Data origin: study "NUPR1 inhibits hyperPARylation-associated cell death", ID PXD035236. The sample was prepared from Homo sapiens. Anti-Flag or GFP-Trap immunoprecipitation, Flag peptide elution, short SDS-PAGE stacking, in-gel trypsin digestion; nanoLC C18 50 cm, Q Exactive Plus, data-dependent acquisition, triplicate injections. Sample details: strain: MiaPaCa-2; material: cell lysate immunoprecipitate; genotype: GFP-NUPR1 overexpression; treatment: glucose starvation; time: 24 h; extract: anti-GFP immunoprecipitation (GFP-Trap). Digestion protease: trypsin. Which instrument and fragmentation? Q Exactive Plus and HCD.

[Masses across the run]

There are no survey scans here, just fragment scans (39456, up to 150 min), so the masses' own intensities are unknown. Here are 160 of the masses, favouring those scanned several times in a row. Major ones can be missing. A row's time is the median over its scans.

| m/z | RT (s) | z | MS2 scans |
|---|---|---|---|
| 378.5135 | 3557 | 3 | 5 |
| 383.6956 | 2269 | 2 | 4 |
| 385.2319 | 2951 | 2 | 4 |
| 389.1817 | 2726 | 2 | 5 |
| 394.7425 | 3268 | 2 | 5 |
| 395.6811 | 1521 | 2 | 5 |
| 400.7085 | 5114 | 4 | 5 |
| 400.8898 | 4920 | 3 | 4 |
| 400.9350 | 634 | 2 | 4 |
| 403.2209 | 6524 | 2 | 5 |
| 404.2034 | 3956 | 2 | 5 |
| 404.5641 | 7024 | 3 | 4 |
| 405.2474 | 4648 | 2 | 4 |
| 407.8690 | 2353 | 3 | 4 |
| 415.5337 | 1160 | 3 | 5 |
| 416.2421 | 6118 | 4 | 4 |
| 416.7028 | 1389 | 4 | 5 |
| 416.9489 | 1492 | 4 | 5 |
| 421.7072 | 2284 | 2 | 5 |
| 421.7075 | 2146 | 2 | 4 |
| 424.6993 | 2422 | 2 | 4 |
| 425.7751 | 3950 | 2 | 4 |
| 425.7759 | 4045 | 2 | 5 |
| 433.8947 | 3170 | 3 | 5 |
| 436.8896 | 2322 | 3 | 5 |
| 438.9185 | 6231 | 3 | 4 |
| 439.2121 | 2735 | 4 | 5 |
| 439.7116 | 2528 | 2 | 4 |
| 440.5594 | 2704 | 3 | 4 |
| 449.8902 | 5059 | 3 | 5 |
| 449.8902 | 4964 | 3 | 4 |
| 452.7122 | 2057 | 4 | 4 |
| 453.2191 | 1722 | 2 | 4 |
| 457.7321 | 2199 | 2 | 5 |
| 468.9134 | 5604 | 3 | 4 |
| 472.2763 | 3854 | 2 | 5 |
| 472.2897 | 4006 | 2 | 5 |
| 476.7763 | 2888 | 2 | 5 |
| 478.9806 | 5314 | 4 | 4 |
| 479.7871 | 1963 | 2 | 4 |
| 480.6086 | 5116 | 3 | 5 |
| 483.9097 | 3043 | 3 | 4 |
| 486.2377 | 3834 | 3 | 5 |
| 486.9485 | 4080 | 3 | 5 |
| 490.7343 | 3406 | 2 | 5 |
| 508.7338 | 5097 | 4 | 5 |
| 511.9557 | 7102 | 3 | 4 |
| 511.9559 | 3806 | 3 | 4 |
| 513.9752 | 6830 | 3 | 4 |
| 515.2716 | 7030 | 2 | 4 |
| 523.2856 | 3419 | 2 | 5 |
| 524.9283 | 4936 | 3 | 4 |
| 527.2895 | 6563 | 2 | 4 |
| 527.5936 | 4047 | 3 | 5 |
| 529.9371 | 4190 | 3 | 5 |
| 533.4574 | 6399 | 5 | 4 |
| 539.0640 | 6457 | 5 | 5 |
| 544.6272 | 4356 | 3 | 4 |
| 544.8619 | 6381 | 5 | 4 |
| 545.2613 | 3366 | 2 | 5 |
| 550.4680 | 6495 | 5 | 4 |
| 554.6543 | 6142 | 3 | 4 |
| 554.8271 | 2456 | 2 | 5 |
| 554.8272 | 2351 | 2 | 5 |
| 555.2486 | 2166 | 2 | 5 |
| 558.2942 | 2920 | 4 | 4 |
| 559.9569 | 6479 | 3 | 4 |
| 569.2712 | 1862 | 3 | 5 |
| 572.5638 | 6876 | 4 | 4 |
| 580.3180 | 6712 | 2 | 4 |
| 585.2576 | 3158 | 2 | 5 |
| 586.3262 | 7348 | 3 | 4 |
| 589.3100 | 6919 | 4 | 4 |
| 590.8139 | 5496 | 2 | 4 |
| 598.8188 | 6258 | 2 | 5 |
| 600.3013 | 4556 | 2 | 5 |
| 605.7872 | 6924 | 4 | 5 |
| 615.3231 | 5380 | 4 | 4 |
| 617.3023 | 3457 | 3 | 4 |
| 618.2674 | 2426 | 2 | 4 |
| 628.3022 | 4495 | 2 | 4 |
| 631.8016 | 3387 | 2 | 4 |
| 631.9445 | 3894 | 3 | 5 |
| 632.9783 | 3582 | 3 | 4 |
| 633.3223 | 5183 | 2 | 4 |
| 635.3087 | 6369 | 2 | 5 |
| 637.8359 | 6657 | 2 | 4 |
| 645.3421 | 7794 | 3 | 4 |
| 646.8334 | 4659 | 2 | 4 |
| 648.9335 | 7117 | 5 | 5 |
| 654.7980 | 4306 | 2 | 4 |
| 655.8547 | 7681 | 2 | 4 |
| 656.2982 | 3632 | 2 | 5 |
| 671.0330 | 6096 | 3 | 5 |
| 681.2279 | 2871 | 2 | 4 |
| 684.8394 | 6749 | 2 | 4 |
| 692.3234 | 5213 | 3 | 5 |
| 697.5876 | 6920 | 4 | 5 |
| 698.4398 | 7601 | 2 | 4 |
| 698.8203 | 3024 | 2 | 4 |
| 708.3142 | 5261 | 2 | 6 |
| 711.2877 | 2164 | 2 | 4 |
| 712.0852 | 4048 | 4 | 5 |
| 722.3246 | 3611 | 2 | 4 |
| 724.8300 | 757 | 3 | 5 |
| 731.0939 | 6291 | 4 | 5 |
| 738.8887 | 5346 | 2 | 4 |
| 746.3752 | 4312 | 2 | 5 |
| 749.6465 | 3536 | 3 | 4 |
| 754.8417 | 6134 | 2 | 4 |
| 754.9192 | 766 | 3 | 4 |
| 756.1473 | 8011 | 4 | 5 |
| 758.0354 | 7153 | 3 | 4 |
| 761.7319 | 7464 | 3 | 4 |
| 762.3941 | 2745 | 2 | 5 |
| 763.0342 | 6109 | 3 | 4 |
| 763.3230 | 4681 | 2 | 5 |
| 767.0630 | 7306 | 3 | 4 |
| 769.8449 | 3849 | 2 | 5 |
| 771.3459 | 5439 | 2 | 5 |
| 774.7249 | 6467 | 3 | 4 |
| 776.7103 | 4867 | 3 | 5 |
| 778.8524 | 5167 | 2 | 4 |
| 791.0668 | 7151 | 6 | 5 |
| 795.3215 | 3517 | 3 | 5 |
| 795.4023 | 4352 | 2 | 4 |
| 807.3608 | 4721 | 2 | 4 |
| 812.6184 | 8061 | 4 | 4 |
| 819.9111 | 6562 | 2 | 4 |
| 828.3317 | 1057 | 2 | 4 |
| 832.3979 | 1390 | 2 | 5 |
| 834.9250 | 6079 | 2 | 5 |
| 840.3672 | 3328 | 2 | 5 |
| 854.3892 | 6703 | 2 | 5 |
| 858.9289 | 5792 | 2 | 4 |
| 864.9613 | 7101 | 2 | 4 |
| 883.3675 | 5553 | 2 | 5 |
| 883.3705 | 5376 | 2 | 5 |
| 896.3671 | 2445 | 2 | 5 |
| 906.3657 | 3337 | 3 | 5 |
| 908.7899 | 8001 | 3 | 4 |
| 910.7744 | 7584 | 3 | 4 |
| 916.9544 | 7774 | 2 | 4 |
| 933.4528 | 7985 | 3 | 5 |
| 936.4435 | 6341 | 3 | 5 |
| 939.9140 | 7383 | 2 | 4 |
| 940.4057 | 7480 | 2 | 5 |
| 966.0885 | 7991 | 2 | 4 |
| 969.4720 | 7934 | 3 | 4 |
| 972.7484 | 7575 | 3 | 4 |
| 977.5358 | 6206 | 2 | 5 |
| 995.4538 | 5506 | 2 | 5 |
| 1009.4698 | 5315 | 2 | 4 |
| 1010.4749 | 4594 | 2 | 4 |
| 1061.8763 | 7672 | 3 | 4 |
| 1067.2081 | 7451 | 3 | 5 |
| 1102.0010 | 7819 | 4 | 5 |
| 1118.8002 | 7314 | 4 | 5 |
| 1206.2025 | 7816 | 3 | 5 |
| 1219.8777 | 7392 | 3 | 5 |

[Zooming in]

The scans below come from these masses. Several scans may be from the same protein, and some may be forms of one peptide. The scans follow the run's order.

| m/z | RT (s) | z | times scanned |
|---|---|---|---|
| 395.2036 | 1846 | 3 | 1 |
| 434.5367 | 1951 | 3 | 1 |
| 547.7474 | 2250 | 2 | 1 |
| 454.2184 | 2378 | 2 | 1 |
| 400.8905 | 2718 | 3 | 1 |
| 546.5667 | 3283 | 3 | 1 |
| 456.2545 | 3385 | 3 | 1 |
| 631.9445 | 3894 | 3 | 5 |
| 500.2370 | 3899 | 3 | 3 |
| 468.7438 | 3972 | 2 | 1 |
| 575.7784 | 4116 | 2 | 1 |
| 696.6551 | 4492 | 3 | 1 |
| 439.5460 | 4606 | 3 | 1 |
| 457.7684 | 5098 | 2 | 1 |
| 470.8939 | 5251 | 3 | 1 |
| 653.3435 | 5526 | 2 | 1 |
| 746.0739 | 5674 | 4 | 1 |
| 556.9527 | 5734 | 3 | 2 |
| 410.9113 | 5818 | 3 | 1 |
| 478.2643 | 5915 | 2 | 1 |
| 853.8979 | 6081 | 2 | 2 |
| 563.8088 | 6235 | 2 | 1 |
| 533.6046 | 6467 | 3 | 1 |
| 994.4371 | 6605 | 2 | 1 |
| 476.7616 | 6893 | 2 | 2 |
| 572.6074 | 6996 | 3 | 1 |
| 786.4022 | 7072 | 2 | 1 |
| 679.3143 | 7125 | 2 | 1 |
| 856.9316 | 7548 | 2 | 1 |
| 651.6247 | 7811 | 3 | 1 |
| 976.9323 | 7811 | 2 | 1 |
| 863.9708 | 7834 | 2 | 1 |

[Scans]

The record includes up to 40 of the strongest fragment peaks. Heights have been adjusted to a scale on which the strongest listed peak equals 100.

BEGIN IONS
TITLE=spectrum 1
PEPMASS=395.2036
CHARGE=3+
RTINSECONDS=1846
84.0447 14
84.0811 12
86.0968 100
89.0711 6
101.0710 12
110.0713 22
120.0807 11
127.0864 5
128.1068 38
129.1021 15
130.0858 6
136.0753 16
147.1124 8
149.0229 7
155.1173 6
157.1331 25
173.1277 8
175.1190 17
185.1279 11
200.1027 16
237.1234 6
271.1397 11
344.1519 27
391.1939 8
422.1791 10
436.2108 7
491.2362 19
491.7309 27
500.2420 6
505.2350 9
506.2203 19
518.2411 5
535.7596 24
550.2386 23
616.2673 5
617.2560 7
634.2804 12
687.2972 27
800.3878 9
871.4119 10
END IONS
Identified fragments:
y1 175.1190
y3 422.1791
y4 550.2386
y5 687.2972
y5++ 344.1519
y6 800.3878
y7 871.4119
y7++ 436.2108
y8++ 500.2420
y9++ 535.7596
b2 185.1279
y8-H2O++ 491.2362
y8-NH3++ 491.7309
a2 157.1331
int. AQ 200.1027
int. AQA 271.1397
Imm-Q-NH3 84.0447
Imm-L/I 86.0968
Imm-Q 101.0710
Imm-H 110.0713
Best match: LAQALHQC[Carbamidomethyl]SR (near certain, 99%)

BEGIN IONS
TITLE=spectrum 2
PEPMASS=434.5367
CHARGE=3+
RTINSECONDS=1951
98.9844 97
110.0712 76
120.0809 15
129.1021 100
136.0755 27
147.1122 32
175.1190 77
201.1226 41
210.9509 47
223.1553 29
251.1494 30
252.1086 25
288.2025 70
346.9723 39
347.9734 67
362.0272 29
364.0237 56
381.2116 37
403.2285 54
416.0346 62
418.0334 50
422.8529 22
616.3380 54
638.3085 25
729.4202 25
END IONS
Identified fragments: none
Best match: unidentified

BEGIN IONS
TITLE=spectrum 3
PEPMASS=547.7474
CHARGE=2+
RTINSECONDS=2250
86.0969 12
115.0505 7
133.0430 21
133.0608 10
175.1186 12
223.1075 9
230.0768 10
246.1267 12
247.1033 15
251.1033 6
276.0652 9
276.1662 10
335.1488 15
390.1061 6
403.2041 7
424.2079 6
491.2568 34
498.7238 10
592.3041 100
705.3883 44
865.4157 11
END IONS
Identified fragments:
y1 175.1186
y2 276.1662
y4 491.2568
y5 592.3041
y6 705.3883
y7 865.4157
b2 115.0505
b3 230.0768
b4 390.1061
y7-H2O++ 424.2079
int. DC[Carbamidomethyl] 276.0652
Imm-L/I 86.0969
Imm-C(cam) 133.0430
Best match: GGDC[Carbamidomethyl]LTSQTR (near certain, 99%)

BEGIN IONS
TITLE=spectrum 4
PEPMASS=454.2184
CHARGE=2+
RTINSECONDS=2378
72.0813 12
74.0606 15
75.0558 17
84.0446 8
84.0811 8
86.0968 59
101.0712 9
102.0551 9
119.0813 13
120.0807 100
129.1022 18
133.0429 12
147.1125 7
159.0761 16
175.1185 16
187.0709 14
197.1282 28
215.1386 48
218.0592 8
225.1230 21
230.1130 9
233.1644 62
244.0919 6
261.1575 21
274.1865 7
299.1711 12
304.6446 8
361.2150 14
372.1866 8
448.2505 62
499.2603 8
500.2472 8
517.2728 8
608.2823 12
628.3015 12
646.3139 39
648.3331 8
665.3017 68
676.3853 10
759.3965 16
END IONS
Identified fragments:
y1 175.1185
y2 274.1865
y3 361.2150
y4 448.2505
y5 608.2823
y5++ 304.6446
y6 665.3017
b2-H2O 225.1230
a1 102.0551
a2 215.1386
int. GC[Carbamidomethyl] 218.0592
Imm-V 72.0813
Imm-E-H2O 84.0446
Imm-L/I 86.0968
Imm-C(cam) 133.0429
Best match: ELGC[Carbamidomethyl]SSVR (near certain, 99%)

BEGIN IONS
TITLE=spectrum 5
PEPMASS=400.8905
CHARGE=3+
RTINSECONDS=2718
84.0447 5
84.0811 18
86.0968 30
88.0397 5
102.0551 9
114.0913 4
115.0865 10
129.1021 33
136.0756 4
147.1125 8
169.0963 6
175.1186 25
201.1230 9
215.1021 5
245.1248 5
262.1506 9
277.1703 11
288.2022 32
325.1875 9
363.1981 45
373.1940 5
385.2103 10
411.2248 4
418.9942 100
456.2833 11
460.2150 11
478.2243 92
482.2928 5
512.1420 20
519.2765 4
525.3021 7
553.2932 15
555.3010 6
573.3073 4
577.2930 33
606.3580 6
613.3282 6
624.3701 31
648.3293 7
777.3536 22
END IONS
Identified fragments:
y1 175.1186
y2 262.1506
y3 363.1981
y4 478.2243
y5 577.2930
y6 648.3293
y7++ 373.1940
b4 456.2833
b5++ 277.1703
b6 624.3701
y2-NH3 245.1248
y4-H2O 460.2150
b6-H2O 606.3580
b8-NH3++ 411.2248
int. PA 169.0963
int. VD 215.1021
Imm-E-H2O 84.0447
Imm-K-NH3 84.0811
Imm-D 88.0397
Imm-E 102.0551
Best match: VKVEPAVDTSR (near certain, 99%)

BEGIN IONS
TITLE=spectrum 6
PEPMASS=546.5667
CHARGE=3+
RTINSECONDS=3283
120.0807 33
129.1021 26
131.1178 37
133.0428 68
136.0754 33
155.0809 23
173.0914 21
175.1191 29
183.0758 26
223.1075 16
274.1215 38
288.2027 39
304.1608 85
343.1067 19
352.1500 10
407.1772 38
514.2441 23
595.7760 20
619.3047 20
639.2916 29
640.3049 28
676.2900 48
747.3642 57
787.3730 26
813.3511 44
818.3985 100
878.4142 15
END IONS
Identified fragments:
y1 175.1191
y2 304.1608
y6 676.2900
y7 813.3511
y7++ 407.1772
y9++ 514.2441
y10++ 595.7760
y11++ 639.2916
b2-H2O 183.0758
b3-H2O 343.1067
a2 173.0914
int. SYT 352.1500
Imm-C(cam) 133.0428
Imm-Y 136.0754
Best match: EAC[Carbamidomethyl]SYTIHAEGDER (near certain, 99%)

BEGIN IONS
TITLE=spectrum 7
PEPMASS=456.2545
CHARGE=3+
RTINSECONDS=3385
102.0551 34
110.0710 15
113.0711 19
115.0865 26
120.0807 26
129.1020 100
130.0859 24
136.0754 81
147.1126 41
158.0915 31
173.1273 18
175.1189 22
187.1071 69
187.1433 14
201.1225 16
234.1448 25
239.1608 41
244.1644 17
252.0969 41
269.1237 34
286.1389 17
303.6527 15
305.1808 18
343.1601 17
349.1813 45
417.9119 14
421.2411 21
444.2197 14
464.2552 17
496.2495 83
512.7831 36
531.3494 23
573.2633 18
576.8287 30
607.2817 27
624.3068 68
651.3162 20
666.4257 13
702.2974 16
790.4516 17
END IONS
Identified fragments:
y1 147.1126
y2 234.1448
y3 305.1808
y5 531.3494
y7 790.4516
y8++ 464.2552
y9++ 512.7831
y10++ 576.8287
y11+++ 417.9119
y1-H2O 129.1020
y1-NH3 130.0859
y4-NH3++ 201.1225
a2 187.1071
Imm-H 110.0710
Best match: DVKPHC[Carbamidomethyl]VLLASK (near certain, 99%)

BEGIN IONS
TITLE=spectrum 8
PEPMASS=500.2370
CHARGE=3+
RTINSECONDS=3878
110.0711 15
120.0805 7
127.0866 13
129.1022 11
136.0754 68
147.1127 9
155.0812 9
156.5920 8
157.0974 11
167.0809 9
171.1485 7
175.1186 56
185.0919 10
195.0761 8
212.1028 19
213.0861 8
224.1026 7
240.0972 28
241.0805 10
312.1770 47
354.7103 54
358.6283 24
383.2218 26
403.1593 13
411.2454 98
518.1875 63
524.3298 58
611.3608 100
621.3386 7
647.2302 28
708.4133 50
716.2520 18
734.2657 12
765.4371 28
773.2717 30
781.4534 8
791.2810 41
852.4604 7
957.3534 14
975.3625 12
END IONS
Identified fragments: none
Best match: unknown

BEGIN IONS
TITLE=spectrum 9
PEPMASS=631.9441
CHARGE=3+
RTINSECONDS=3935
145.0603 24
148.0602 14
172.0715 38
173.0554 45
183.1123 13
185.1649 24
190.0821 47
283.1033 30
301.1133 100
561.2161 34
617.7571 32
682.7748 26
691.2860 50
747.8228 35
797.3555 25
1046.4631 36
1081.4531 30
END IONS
Identified fragments:
y1 148.0602
y9 1081.4531
y11++ 691.2860
y12++ 747.8228
y13++ 797.3555
b2 173.0554
b3 301.1133
y11-NH3++ 682.7748
b3-H2O 283.1033
a2 145.0603
Best match: DGQVINE[Carbamidomethyl]TSQHHDDLE (long shot, 25%)

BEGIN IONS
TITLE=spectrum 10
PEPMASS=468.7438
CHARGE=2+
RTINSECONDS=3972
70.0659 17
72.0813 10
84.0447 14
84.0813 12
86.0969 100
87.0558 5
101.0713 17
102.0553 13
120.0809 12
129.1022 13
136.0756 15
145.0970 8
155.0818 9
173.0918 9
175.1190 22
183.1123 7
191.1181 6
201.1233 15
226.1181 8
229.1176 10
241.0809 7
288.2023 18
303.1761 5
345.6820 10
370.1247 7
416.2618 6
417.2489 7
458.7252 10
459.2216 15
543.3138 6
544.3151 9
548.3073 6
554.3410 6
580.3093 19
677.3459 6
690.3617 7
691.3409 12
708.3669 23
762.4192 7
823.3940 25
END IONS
Identified fragments:
y1 175.1190
y2 288.2023
y3 417.2489
y4 580.3093
y5 708.3669
y6 823.3940
b2 229.1176
y5-H2O 690.3617
y5-NH3 691.3409
y5-H2O++ 345.6820
a2 201.1233
Imm-E-H2O 84.0447
Imm-L/I 86.0969
Imm-Q 101.0713
Imm-E 102.0553
Imm-Y 136.0756
Best match: LDQYEIR (very likely, 95%); alternatively IDQYELR (long shot, 5%)

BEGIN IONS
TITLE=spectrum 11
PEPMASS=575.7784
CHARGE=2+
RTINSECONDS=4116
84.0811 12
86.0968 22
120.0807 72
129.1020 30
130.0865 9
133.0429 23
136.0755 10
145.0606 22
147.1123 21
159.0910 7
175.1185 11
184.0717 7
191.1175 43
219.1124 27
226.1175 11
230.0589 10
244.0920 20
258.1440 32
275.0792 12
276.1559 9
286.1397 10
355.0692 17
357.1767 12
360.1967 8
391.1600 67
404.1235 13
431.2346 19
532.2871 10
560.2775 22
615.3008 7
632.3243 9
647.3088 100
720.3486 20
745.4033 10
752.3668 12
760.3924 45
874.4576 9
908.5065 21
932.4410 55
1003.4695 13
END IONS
Identified fragments:
y1 175.1185
y3 360.1967
y4 431.2346
y5 560.2775
y6 647.3088
y7 760.3924
y8 932.4410
y9 1003.4695
b2 219.1124
b3 391.1600
a2 191.1175
int. AD[Carbamidomethyl] 244.0920
int. D[Carbamidomethyl]L-CO 258.1440
int. D[Carbamidomethyl]L 286.1397
int. AD[Carbamidomethyl]L 357.1767
Imm-L/I 86.0968
Imm-F 120.0807
Best match: FAD[Carbamidomethyl]LSEAANR (very likely, 90%)

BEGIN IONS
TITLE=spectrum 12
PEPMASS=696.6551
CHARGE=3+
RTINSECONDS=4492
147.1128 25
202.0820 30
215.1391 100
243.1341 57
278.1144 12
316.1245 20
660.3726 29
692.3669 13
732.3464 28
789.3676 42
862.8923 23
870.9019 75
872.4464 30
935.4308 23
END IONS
Identified fragments:
y1 147.1128
b2 243.1341
b13++ 789.3676
b14++ 862.8923
a2 215.1391
Best match: EIEISQHTKYTC[Carbamidomethyl]SFC[Carbamidomethyl]GK (very likely, 90%)

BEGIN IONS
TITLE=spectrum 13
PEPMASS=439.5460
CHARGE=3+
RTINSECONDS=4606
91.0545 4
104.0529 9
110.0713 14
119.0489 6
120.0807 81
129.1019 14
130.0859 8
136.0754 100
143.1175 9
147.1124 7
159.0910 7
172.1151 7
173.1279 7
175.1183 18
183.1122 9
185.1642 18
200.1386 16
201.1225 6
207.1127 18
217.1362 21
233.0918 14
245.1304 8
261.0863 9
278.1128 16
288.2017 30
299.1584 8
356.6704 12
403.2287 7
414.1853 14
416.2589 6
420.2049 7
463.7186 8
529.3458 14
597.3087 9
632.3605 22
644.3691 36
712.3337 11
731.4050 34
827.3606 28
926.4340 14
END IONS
Identified fragments:
y1 175.1183
y2 288.2017
y3 403.2287
y5 597.3087
y5++ 299.1584
y6 712.3337
y6++ 356.6704
y7 827.3606
y7++ 414.1853
y8 926.4340
y8++ 463.7186
b2 278.1128
b2-NH3 261.0863
Imm-H 110.0713
Imm-Y 136.0754
Best match: YNLVDDGHDLR (near certain, 99%)
Further peaks fit a co-eluting peptide: FSDIQIR (2+, m/z 439.74): y3 416.2589, y4 529.3458, y5 644.3691, y6 731.4050

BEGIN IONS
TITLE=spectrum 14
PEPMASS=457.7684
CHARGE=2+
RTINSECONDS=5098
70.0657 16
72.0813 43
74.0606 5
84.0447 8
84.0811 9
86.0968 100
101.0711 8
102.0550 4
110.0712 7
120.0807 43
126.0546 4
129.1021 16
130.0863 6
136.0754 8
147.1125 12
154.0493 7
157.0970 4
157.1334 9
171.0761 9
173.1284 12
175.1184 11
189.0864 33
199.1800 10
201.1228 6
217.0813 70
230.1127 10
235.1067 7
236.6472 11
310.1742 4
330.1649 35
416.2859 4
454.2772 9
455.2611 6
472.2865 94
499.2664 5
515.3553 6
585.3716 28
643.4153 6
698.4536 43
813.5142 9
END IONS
Identified fragments:
y1 175.1184
y4 472.2865
y4++ 236.6472
y5 585.3716
y6 698.4536
b2 217.0813
b3 330.1649
y4-H2O 454.2772
y4-NH3 455.2611
a2 189.0864
int. TV-CO 173.1284
int. TV 201.1228
Imm-P 70.0657
Imm-V 72.0813
Imm-T 74.0606
Imm-E-H2O 84.0447
Imm-L/I 86.0968
Imm-E 102.0550
Best match: SELLPTVR (near certain, 99%)
Further peaks fit a co-eluting peptide: VGLQVVAVK (2+, m/z 456.80): y1 147.1125, b2 157.0970, y4 416.2859, y5 515.3553, y6 643.4153, y8 813.5142

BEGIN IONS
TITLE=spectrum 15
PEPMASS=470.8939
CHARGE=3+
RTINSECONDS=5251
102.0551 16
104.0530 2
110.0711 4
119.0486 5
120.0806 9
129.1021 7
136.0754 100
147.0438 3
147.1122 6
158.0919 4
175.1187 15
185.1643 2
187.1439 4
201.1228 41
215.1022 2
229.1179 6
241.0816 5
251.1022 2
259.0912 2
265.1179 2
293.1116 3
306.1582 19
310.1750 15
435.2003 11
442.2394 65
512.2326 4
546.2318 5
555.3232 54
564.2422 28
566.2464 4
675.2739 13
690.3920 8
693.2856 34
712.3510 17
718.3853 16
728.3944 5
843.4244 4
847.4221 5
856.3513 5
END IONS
Identified fragments:
y1 175.1187
y2 306.1582
y3 435.2003
y4 564.2422
y5 693.2856
y6 856.3513
b4 442.2394
b5 555.3232
b6 718.3853
b7 847.4221
y1-NH3 158.0919
y4-H2O 546.2318
y5-H2O 675.2739
a6 690.3920
int. DL-CO 201.1228
int. DL 229.1179
int. EE-H2O 241.0816
int. EE 259.0912
int. YE-CO 265.1179
int. YE 293.1116
Imm-E 102.0551
Imm-M 104.0530
Imm-Y 136.0754
Best match: RLGDLYEEEMR (near certain, 99%)

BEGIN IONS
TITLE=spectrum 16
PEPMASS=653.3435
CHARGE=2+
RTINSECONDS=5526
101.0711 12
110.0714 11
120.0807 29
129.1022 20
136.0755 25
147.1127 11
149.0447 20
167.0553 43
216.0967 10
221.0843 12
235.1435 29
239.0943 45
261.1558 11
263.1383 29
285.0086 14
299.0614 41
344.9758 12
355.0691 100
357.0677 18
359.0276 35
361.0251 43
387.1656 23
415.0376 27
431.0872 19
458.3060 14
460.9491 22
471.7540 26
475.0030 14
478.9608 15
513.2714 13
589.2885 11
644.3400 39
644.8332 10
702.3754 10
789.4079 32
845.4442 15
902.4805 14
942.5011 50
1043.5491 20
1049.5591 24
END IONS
Identified fragments:
y1 147.1127
y2 261.1558
y5 589.2885
y6 702.3754
y7 789.4079
y8 902.4805
y9 1049.5591
y1-H2O 129.1022
b3-NH3 387.1656
a1 101.0711
prec-H2O++ 644.3400
prec-NH3++ 644.8332
Imm-F 120.0807
Best match: QQFLSLEQANK (near certain, 99%)

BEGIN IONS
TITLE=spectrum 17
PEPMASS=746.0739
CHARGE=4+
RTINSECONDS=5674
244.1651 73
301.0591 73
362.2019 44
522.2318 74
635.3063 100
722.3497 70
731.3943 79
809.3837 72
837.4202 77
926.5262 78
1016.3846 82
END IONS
Identified fragments:
y3 362.2019
y4 522.2318
y5 635.3063
y6 722.3497
y7 809.3837
y17++ 1016.3846
b7 837.4202
Best match: IPNHVFEIDEDC[Carbamidomethyl]EKDEDSSSLC[Carbamidomethyl]SQK (very likely, 90%)

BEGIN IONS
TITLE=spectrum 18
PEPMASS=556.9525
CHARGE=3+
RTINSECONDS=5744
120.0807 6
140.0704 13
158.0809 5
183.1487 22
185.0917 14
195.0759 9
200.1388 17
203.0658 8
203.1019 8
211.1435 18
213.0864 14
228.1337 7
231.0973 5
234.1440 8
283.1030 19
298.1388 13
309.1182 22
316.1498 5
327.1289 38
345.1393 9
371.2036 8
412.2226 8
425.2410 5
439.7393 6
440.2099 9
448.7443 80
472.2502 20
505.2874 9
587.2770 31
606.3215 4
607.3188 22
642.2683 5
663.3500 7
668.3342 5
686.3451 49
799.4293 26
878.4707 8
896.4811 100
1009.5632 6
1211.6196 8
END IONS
Identified fragments:
y2 234.1440
y3 371.2036
y4 472.2502
y5 587.2770
y6 686.3451
y7 799.4293
y8 896.4811
y8++ 448.7443
y9 1009.5632
y9++ 505.2874
y11 1211.6196
y11++ 606.3215
b2 231.0973
b3 345.1393
y6-H2O 668.3342
y8-H2O 878.4707
y8-H2O++ 439.7393
b2-H2O 213.0864
b3-H2O 327.1289
b4-H2O 440.2099
b6-H2O 642.2683
a2 203.1019
int. LP-CO 183.1487
int. NL-CO 200.1388
int. DS 203.0658
int. LP 211.1435
int. NL 228.1337
int. LDS-H2O 298.1388
int. LDS 316.1498
int. PLVD 425.2410
Best match: ETNLDSLPLVDTHSK (near certain, 99%)

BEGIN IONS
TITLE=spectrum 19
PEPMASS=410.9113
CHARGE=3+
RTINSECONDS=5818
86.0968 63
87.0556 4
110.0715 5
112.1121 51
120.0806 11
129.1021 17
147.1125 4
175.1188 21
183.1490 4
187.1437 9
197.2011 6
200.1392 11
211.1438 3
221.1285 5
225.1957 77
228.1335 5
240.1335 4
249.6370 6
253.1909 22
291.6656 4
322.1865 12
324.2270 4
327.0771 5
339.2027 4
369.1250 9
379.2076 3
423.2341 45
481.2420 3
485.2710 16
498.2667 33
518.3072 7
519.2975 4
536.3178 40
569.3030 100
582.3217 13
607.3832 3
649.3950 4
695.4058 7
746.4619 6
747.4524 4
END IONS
Identified fragments:
y1 175.1188
y2 322.1865
y3 423.2341
y4 536.3178
y5 649.3950
b2 228.1335
b4 485.2710
b5 582.3217
b5++ 291.6656
b6 695.4058
y4-H2O 518.3072
b3-NH3 339.2027
a1 87.0556
a2 200.1392
int. PL-CO 183.1490
int. PL 211.1438
int. PLL 324.2270
Imm-L/I 86.0968
Imm-F 120.0806
Best match: NLKEPLLTFR (near certain, 99%)

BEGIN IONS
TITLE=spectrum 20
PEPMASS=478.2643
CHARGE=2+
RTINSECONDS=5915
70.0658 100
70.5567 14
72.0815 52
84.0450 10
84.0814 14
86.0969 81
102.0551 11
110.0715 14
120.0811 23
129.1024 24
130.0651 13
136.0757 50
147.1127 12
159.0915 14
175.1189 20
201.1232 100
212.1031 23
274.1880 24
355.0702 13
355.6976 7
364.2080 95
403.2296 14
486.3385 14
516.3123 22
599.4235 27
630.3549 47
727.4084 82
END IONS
Identified fragments:
y1 175.1189
y2 274.1880
y3 403.2296
y4 516.3123
y5 630.3549
y6 727.4084
y6++ 364.2080
y6-NH3++ 355.6976
a2 201.1232
int. PN 212.1031
Imm-P 70.0658
Imm-V 72.0815
Imm-E-H2O 84.0450
Imm-L/I 86.0969
Imm-E 102.0551
Best match: DLPNIEVR (near certain, 99%)

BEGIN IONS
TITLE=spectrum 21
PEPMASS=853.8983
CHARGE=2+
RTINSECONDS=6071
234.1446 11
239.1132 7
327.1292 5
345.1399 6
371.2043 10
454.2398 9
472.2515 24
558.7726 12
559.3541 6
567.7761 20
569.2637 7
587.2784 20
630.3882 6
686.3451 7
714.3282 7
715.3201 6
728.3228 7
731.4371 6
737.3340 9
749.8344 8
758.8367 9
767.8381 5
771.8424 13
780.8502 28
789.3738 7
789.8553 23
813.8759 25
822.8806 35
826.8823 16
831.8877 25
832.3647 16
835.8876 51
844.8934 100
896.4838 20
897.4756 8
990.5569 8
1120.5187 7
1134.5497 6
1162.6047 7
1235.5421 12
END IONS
Identified fragments: none
Best match: no reliable match

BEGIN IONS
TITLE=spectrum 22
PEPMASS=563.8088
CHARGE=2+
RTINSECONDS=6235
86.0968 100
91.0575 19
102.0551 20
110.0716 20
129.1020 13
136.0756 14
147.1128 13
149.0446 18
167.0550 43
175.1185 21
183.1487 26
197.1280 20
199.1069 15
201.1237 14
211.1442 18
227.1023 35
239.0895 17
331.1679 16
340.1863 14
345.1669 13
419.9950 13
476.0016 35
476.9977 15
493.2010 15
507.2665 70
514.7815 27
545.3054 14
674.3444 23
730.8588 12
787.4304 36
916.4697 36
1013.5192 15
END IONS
Identified fragments:
y1 175.1185
y4 545.3054
y5 674.3444
y6 787.4304
y7 916.4697
y8 1013.5192
y8++ 507.2665
b2 211.1442
b3 340.1863
a2 183.1487
int. PE-CO 199.1069
int. PE 227.1023
Imm-L/I 86.0968
Imm-E 102.0551
Best match: LPELEQLER (near certain, 99%)

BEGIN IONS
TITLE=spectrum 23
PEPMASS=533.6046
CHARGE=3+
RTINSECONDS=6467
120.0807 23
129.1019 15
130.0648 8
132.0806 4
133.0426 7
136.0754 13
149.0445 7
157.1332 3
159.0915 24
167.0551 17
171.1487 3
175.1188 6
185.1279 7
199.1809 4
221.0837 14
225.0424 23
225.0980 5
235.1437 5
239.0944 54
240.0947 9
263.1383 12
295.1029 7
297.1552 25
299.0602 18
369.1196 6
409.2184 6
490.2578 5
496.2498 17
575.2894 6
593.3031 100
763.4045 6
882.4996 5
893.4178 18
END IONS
Identified fragments:
y1 175.1188
y3 409.2184
y4 496.2498
y5 593.3031
y5++ 297.1552
y7 763.4045
b8 893.4178
y5-H2O 575.2894
Imm-F 120.0807
Imm-C(cam) 133.0426
Best match: LKTEGFC[Carbamidomethyl]GLPSFSR (very likely, 90%)

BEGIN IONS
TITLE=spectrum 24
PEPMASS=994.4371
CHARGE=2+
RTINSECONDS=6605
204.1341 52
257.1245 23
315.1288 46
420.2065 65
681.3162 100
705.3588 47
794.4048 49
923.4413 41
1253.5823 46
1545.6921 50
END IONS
Identified fragments:
y2 204.1341
y7 681.3162
y8 794.4048
y9 923.4413
y12 1253.5823
y14 1545.6921
b3 315.1288
int. QQ 257.1245
Best match: ADQQYEC[Carbamidomethyl]VAEIGEGAYGK (very likely, 90%)

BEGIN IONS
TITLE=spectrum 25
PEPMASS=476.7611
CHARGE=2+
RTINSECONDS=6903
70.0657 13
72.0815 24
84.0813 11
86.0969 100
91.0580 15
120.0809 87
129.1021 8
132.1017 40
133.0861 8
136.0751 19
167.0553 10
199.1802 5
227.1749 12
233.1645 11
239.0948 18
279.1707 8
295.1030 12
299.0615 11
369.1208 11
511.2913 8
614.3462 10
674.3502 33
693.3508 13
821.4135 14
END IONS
Identified fragments:
y1 132.1017
y2 279.1707
b5 511.2913
b6 674.3502
b7 821.4135
Imm-P 70.0657
Imm-V 72.0815
Imm-K-NH3 84.0813
Imm-L/I 86.0969
Imm-F 120.0809
Imm-Y 136.0751
Best match: KPVADYFL (very likely, 90%)

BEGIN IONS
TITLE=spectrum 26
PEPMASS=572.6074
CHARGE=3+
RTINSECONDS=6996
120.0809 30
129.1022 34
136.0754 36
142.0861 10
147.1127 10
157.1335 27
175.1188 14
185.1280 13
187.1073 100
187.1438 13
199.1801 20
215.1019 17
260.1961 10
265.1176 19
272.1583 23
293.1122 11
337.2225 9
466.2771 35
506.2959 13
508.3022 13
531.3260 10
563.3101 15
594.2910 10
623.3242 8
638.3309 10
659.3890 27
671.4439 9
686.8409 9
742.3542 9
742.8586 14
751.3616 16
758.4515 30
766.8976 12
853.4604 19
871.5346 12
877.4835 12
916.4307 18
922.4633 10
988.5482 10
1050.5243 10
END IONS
Identified fragments:
y1 147.1127
y2 260.1961
y3++ 187.1438
y6 671.4439
y9 988.5482
y10++ 563.3101
y12++ 686.8409
y13++ 751.3616
b2 215.1019
y1-H2O 129.1022
y13-H2O++ 742.3542
a2 187.1073
y13-H2O++ iso1 742.8586
Best match: DVESC[Carbamidomethyl]HDMAALNILK (near certain, 99%)

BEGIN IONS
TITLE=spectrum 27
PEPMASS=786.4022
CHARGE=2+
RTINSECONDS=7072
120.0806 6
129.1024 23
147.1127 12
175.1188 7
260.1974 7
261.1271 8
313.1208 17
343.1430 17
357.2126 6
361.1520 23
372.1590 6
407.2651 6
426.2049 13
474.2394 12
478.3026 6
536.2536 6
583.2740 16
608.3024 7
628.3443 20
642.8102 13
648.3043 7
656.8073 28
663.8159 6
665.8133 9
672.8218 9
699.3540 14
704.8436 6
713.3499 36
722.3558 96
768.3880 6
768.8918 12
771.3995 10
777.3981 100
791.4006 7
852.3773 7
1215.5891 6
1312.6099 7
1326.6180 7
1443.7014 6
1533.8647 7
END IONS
Identified fragments:
y1 147.1127
y2 260.1974
y3 407.2651
y4 478.3026
y10 1215.5891
y10++ 608.3024
y11++ 672.8218
y12 1443.7014
y12++ 722.3558
b3 357.2126
b10++ 583.2740
b11 1312.6099
b11++ 656.8073
b12++ 713.3499
y1-H2O 129.1024
y11-H2O 1326.6180
y11-H2O++ 663.8159
b12-NH3++ 704.8436
prec-H2O++ 777.3981
Imm-F 120.0806
Best match: KVESLQEEIAFLK with a calcium ion in place of two protons (+37.947 Da) (unlocalised) (very likely, 90%)

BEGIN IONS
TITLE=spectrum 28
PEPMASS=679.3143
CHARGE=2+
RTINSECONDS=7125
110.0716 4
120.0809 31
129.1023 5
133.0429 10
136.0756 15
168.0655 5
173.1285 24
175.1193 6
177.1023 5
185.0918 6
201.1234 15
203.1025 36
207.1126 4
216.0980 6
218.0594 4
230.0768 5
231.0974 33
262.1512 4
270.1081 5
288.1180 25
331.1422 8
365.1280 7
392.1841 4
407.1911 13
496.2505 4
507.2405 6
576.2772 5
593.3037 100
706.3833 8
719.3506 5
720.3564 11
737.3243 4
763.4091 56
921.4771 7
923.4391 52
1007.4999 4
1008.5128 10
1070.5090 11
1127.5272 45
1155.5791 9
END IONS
Relative to scan 23, the neutral mass is about 241.18 Da lighter. Shared peaks include that scan's y1, y4, y5 and y7.
Identified fragments:
y1 175.1193
y2 262.1512
y4 496.2505
y5 593.3037
y6 706.3833
y7 763.4091
y8 923.4391
y9 1070.5090
y10 1127.5272
b2 231.0974
b3 288.1180
y5-NH3 576.2772
b3-H2O 270.1081
a2 203.1025
int. PS 185.0918
int. C[Carbamidomethyl]G 218.0594
int. C[Carbamidomethyl]GL 331.1422
int. GFC[Carbamidomethyl] 365.1280
Imm-F 120.0809
Imm-C(cam) 133.0429
Best match: TEGFC[Carbamidomethyl]GLPSFSR (near certain, 99%)

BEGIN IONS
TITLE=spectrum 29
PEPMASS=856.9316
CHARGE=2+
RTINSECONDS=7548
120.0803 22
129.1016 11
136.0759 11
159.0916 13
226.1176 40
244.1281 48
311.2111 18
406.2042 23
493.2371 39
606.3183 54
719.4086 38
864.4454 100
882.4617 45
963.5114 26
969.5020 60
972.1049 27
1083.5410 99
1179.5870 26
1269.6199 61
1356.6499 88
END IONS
Identified fragments:
y4 406.2042
y5 493.2371
y6 606.3183
y7 719.4086
y8 882.4617
y9 969.5020
y10 1083.5410
y11 1269.6199
y12 1356.6499
b3 244.1281
y8-H2O 864.4454
b3-H2O 226.1176
a2 129.1016
Imm-Y 136.0759
Imm-W 159.0916
Best match: VGSLSWNSYILSSGSR (near certain, 99%)

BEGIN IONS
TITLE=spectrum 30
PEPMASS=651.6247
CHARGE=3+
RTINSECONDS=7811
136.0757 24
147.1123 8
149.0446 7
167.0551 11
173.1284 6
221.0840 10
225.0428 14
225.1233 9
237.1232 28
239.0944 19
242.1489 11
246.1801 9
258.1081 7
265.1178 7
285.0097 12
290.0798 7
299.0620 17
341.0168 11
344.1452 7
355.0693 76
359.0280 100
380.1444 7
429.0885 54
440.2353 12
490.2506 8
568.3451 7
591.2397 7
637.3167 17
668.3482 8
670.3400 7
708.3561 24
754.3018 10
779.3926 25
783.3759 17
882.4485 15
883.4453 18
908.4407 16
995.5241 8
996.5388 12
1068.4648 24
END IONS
Identified fragments:
y1 147.1123
y2 246.1801
y4 490.2506
y5 637.3167
y6 708.3561
y7 779.3926
y8 908.4407
y9 1068.4648
b2 265.1178
b3 380.1444
b6-H2O 591.2397
b7-H2O 754.3018
a2 237.1232
int. DAA 258.1081
int. DEV 344.1452
Imm-Y 136.0757
Best match: TYDAASYIC[Carbamidomethyl]EAAFDEVK (near certain, 99%)

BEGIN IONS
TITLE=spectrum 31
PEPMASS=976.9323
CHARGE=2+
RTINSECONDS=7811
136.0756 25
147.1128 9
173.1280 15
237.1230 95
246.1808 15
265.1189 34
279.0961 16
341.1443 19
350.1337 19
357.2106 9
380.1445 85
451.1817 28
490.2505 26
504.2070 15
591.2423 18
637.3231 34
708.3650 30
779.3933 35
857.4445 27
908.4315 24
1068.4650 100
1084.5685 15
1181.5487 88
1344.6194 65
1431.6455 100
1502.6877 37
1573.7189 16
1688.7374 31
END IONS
Same neutral mass as scan 30, at another charge and at about the same time. The peaks in common include that scan's b3, y1, y2, y4, y5, y7, y8 and y9.
Identified fragments:
y1 147.1128
y2 246.1808
y4 490.2505
y5 637.3231
y7 779.3933
y8 908.4315
y9 1068.4650
y10 1181.5487
y11 1344.6194
y12 1431.6455
y13 1502.6877
y14 1573.7189
y15 1688.7374
b2 265.1189
b3 380.1445
b4 451.1817
y3-H2O 357.2106
b5-H2O 504.2070
b6-H2O 591.2423
a2 237.1230
int. YD 279.0961
int. YDA 350.1337
Imm-Y 136.0756
Best match: TYDAASYIC[Carbamidomethyl]EAAFDEVK (near certain, 99%)

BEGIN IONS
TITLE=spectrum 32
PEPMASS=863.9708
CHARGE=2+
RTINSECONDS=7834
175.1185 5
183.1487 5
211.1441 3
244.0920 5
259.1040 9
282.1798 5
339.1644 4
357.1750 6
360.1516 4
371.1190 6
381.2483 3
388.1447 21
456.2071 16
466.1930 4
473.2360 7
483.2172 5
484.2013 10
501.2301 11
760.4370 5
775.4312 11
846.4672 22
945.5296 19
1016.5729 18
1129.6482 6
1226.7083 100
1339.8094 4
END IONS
Identified fragments:
y1 175.1185
y7 775.4312
y8 846.4672
y9 945.5296
y10 1016.5729
y11 1129.6482
y12 1226.7083
b3 259.1040
b4 388.1447
b5 501.2301
b4-NH3 371.1190
b5-H2O 483.2172
b5-NH3 484.2013
a4 360.1516
a5 473.2360
int. LP-CO 183.1487
int. LP 211.1441
int. NE 244.0920
int. PLA 282.1798
int. NEL-H2O 339.1644
int. NEL 357.1750
int. PLAV 381.2483
Best match: SGNELPLAVASTADLIR (near certain, 99%)

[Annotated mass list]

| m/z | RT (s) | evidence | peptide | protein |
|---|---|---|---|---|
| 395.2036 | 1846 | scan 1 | LAQALHQC[Carbamidomethyl]SR | RIPK1 |
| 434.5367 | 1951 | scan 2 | unknown | - |
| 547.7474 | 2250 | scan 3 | GGDC[Carbamidomethyl]LTSQTR | DNAJC10 |
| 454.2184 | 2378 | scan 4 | ELGC[Carbamidomethyl]SSVR | FN3KRP |
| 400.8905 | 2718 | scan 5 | VKVEPAVDTSR | FLNB |
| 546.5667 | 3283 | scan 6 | EAC[Carbamidomethyl]SYTIHAEGDER | ACSF3 |
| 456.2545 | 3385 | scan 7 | DVKPHC[Carbamidomethyl]VLLASK | CASK |
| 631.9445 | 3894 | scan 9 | DGQVINE[Carbamidomethyl]TSQHHDDLE (only a guess) | VIM, if the peptide is right |
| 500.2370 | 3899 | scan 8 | unknown | - |
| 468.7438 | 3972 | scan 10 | LDQYEIR | DOCK11 (or a close relative) |
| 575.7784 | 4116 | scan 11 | FAD[Carbamidomethyl]LSEAANR | VIM |
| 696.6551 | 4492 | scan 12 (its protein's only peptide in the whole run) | EIEISQHTKYTC[Carbamidomethyl]SFC[Carbamidomethyl]GK | RPL37AP8 (rests on one peptide) |
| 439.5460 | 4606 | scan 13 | YNLVDDGHDLR | NOS1AP |
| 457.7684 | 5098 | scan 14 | SELLPTVR | CAD |
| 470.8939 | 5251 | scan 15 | RLGDLYEEEMR | VIM |
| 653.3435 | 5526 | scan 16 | QQFLSLEQANK | MISP |
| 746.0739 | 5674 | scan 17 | IPNHVFEIDEDC[Carbamidomethyl]EKDEDSSSLC[Carbamidomethyl]SQK | DOCK11 |
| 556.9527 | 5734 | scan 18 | ETNLDSLPLVDTHSK | VIM |
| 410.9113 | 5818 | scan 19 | NLKEPLLTFR | RACGAP1 |
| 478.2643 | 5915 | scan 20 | DLPNIEVR | DNMT1 |
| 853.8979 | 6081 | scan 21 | unknown | - |
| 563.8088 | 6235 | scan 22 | LPELEQLER | UTP6 |
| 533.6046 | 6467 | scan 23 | LKTEGFC[Carbamidomethyl]GLPSFSR | ALKBH4 |
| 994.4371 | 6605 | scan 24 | ADQQYEC[Carbamidomethyl]VAEIGEGAYGK | CDK6 |
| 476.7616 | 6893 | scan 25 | KPVADYFL | PPP4C |
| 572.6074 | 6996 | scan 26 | DVESC[Carbamidomethyl]HDMAALNILK | STAU1 |
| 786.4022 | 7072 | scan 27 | KVESLQEEIAFLK + a calcium ion in place of two protons (+37.947 Da) (site open) | VIM |
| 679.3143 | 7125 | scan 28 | TEGFC[Carbamidomethyl]GLPSFSR | ALKBH4 |
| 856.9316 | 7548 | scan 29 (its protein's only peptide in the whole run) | VGSLSWNSYILSSGSR | CDC20 (rests on one peptide) |
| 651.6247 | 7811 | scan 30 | TYDAASYIC[Carbamidomethyl]EAAFDEVK | TMPO |
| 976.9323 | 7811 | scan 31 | TYDAASYIC[Carbamidomethyl]EAAFDEVK | TMPO |
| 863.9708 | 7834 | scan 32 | SGNELPLAVASTADLIR | LAS1L |

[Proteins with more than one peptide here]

- Scans 10 and 17: 2 peptides of Dedicator of cytokinesis protein 11 (DOCK11, Q5JSL3). These scans cover residues 139-163 and 1274-1280 of its 2073 residues. 1 of the peptides could also come from a close relative.
- Scans 11, 15, 18 and 27: 4 peptides of Vimentin (VIM, P08670). These scans cover residues 145-155, 223-235, 295-304 and 425-439 of its 466 residues. Scan 9 may belong here too.
- Scans 23 and 28: 2 peptides of Alpha-ketoglutarate-dependent dioxygenase alkB homolog 4 (ALKBH4, Q9NXW9). These scans cover residues 120-133 of its 302 residues.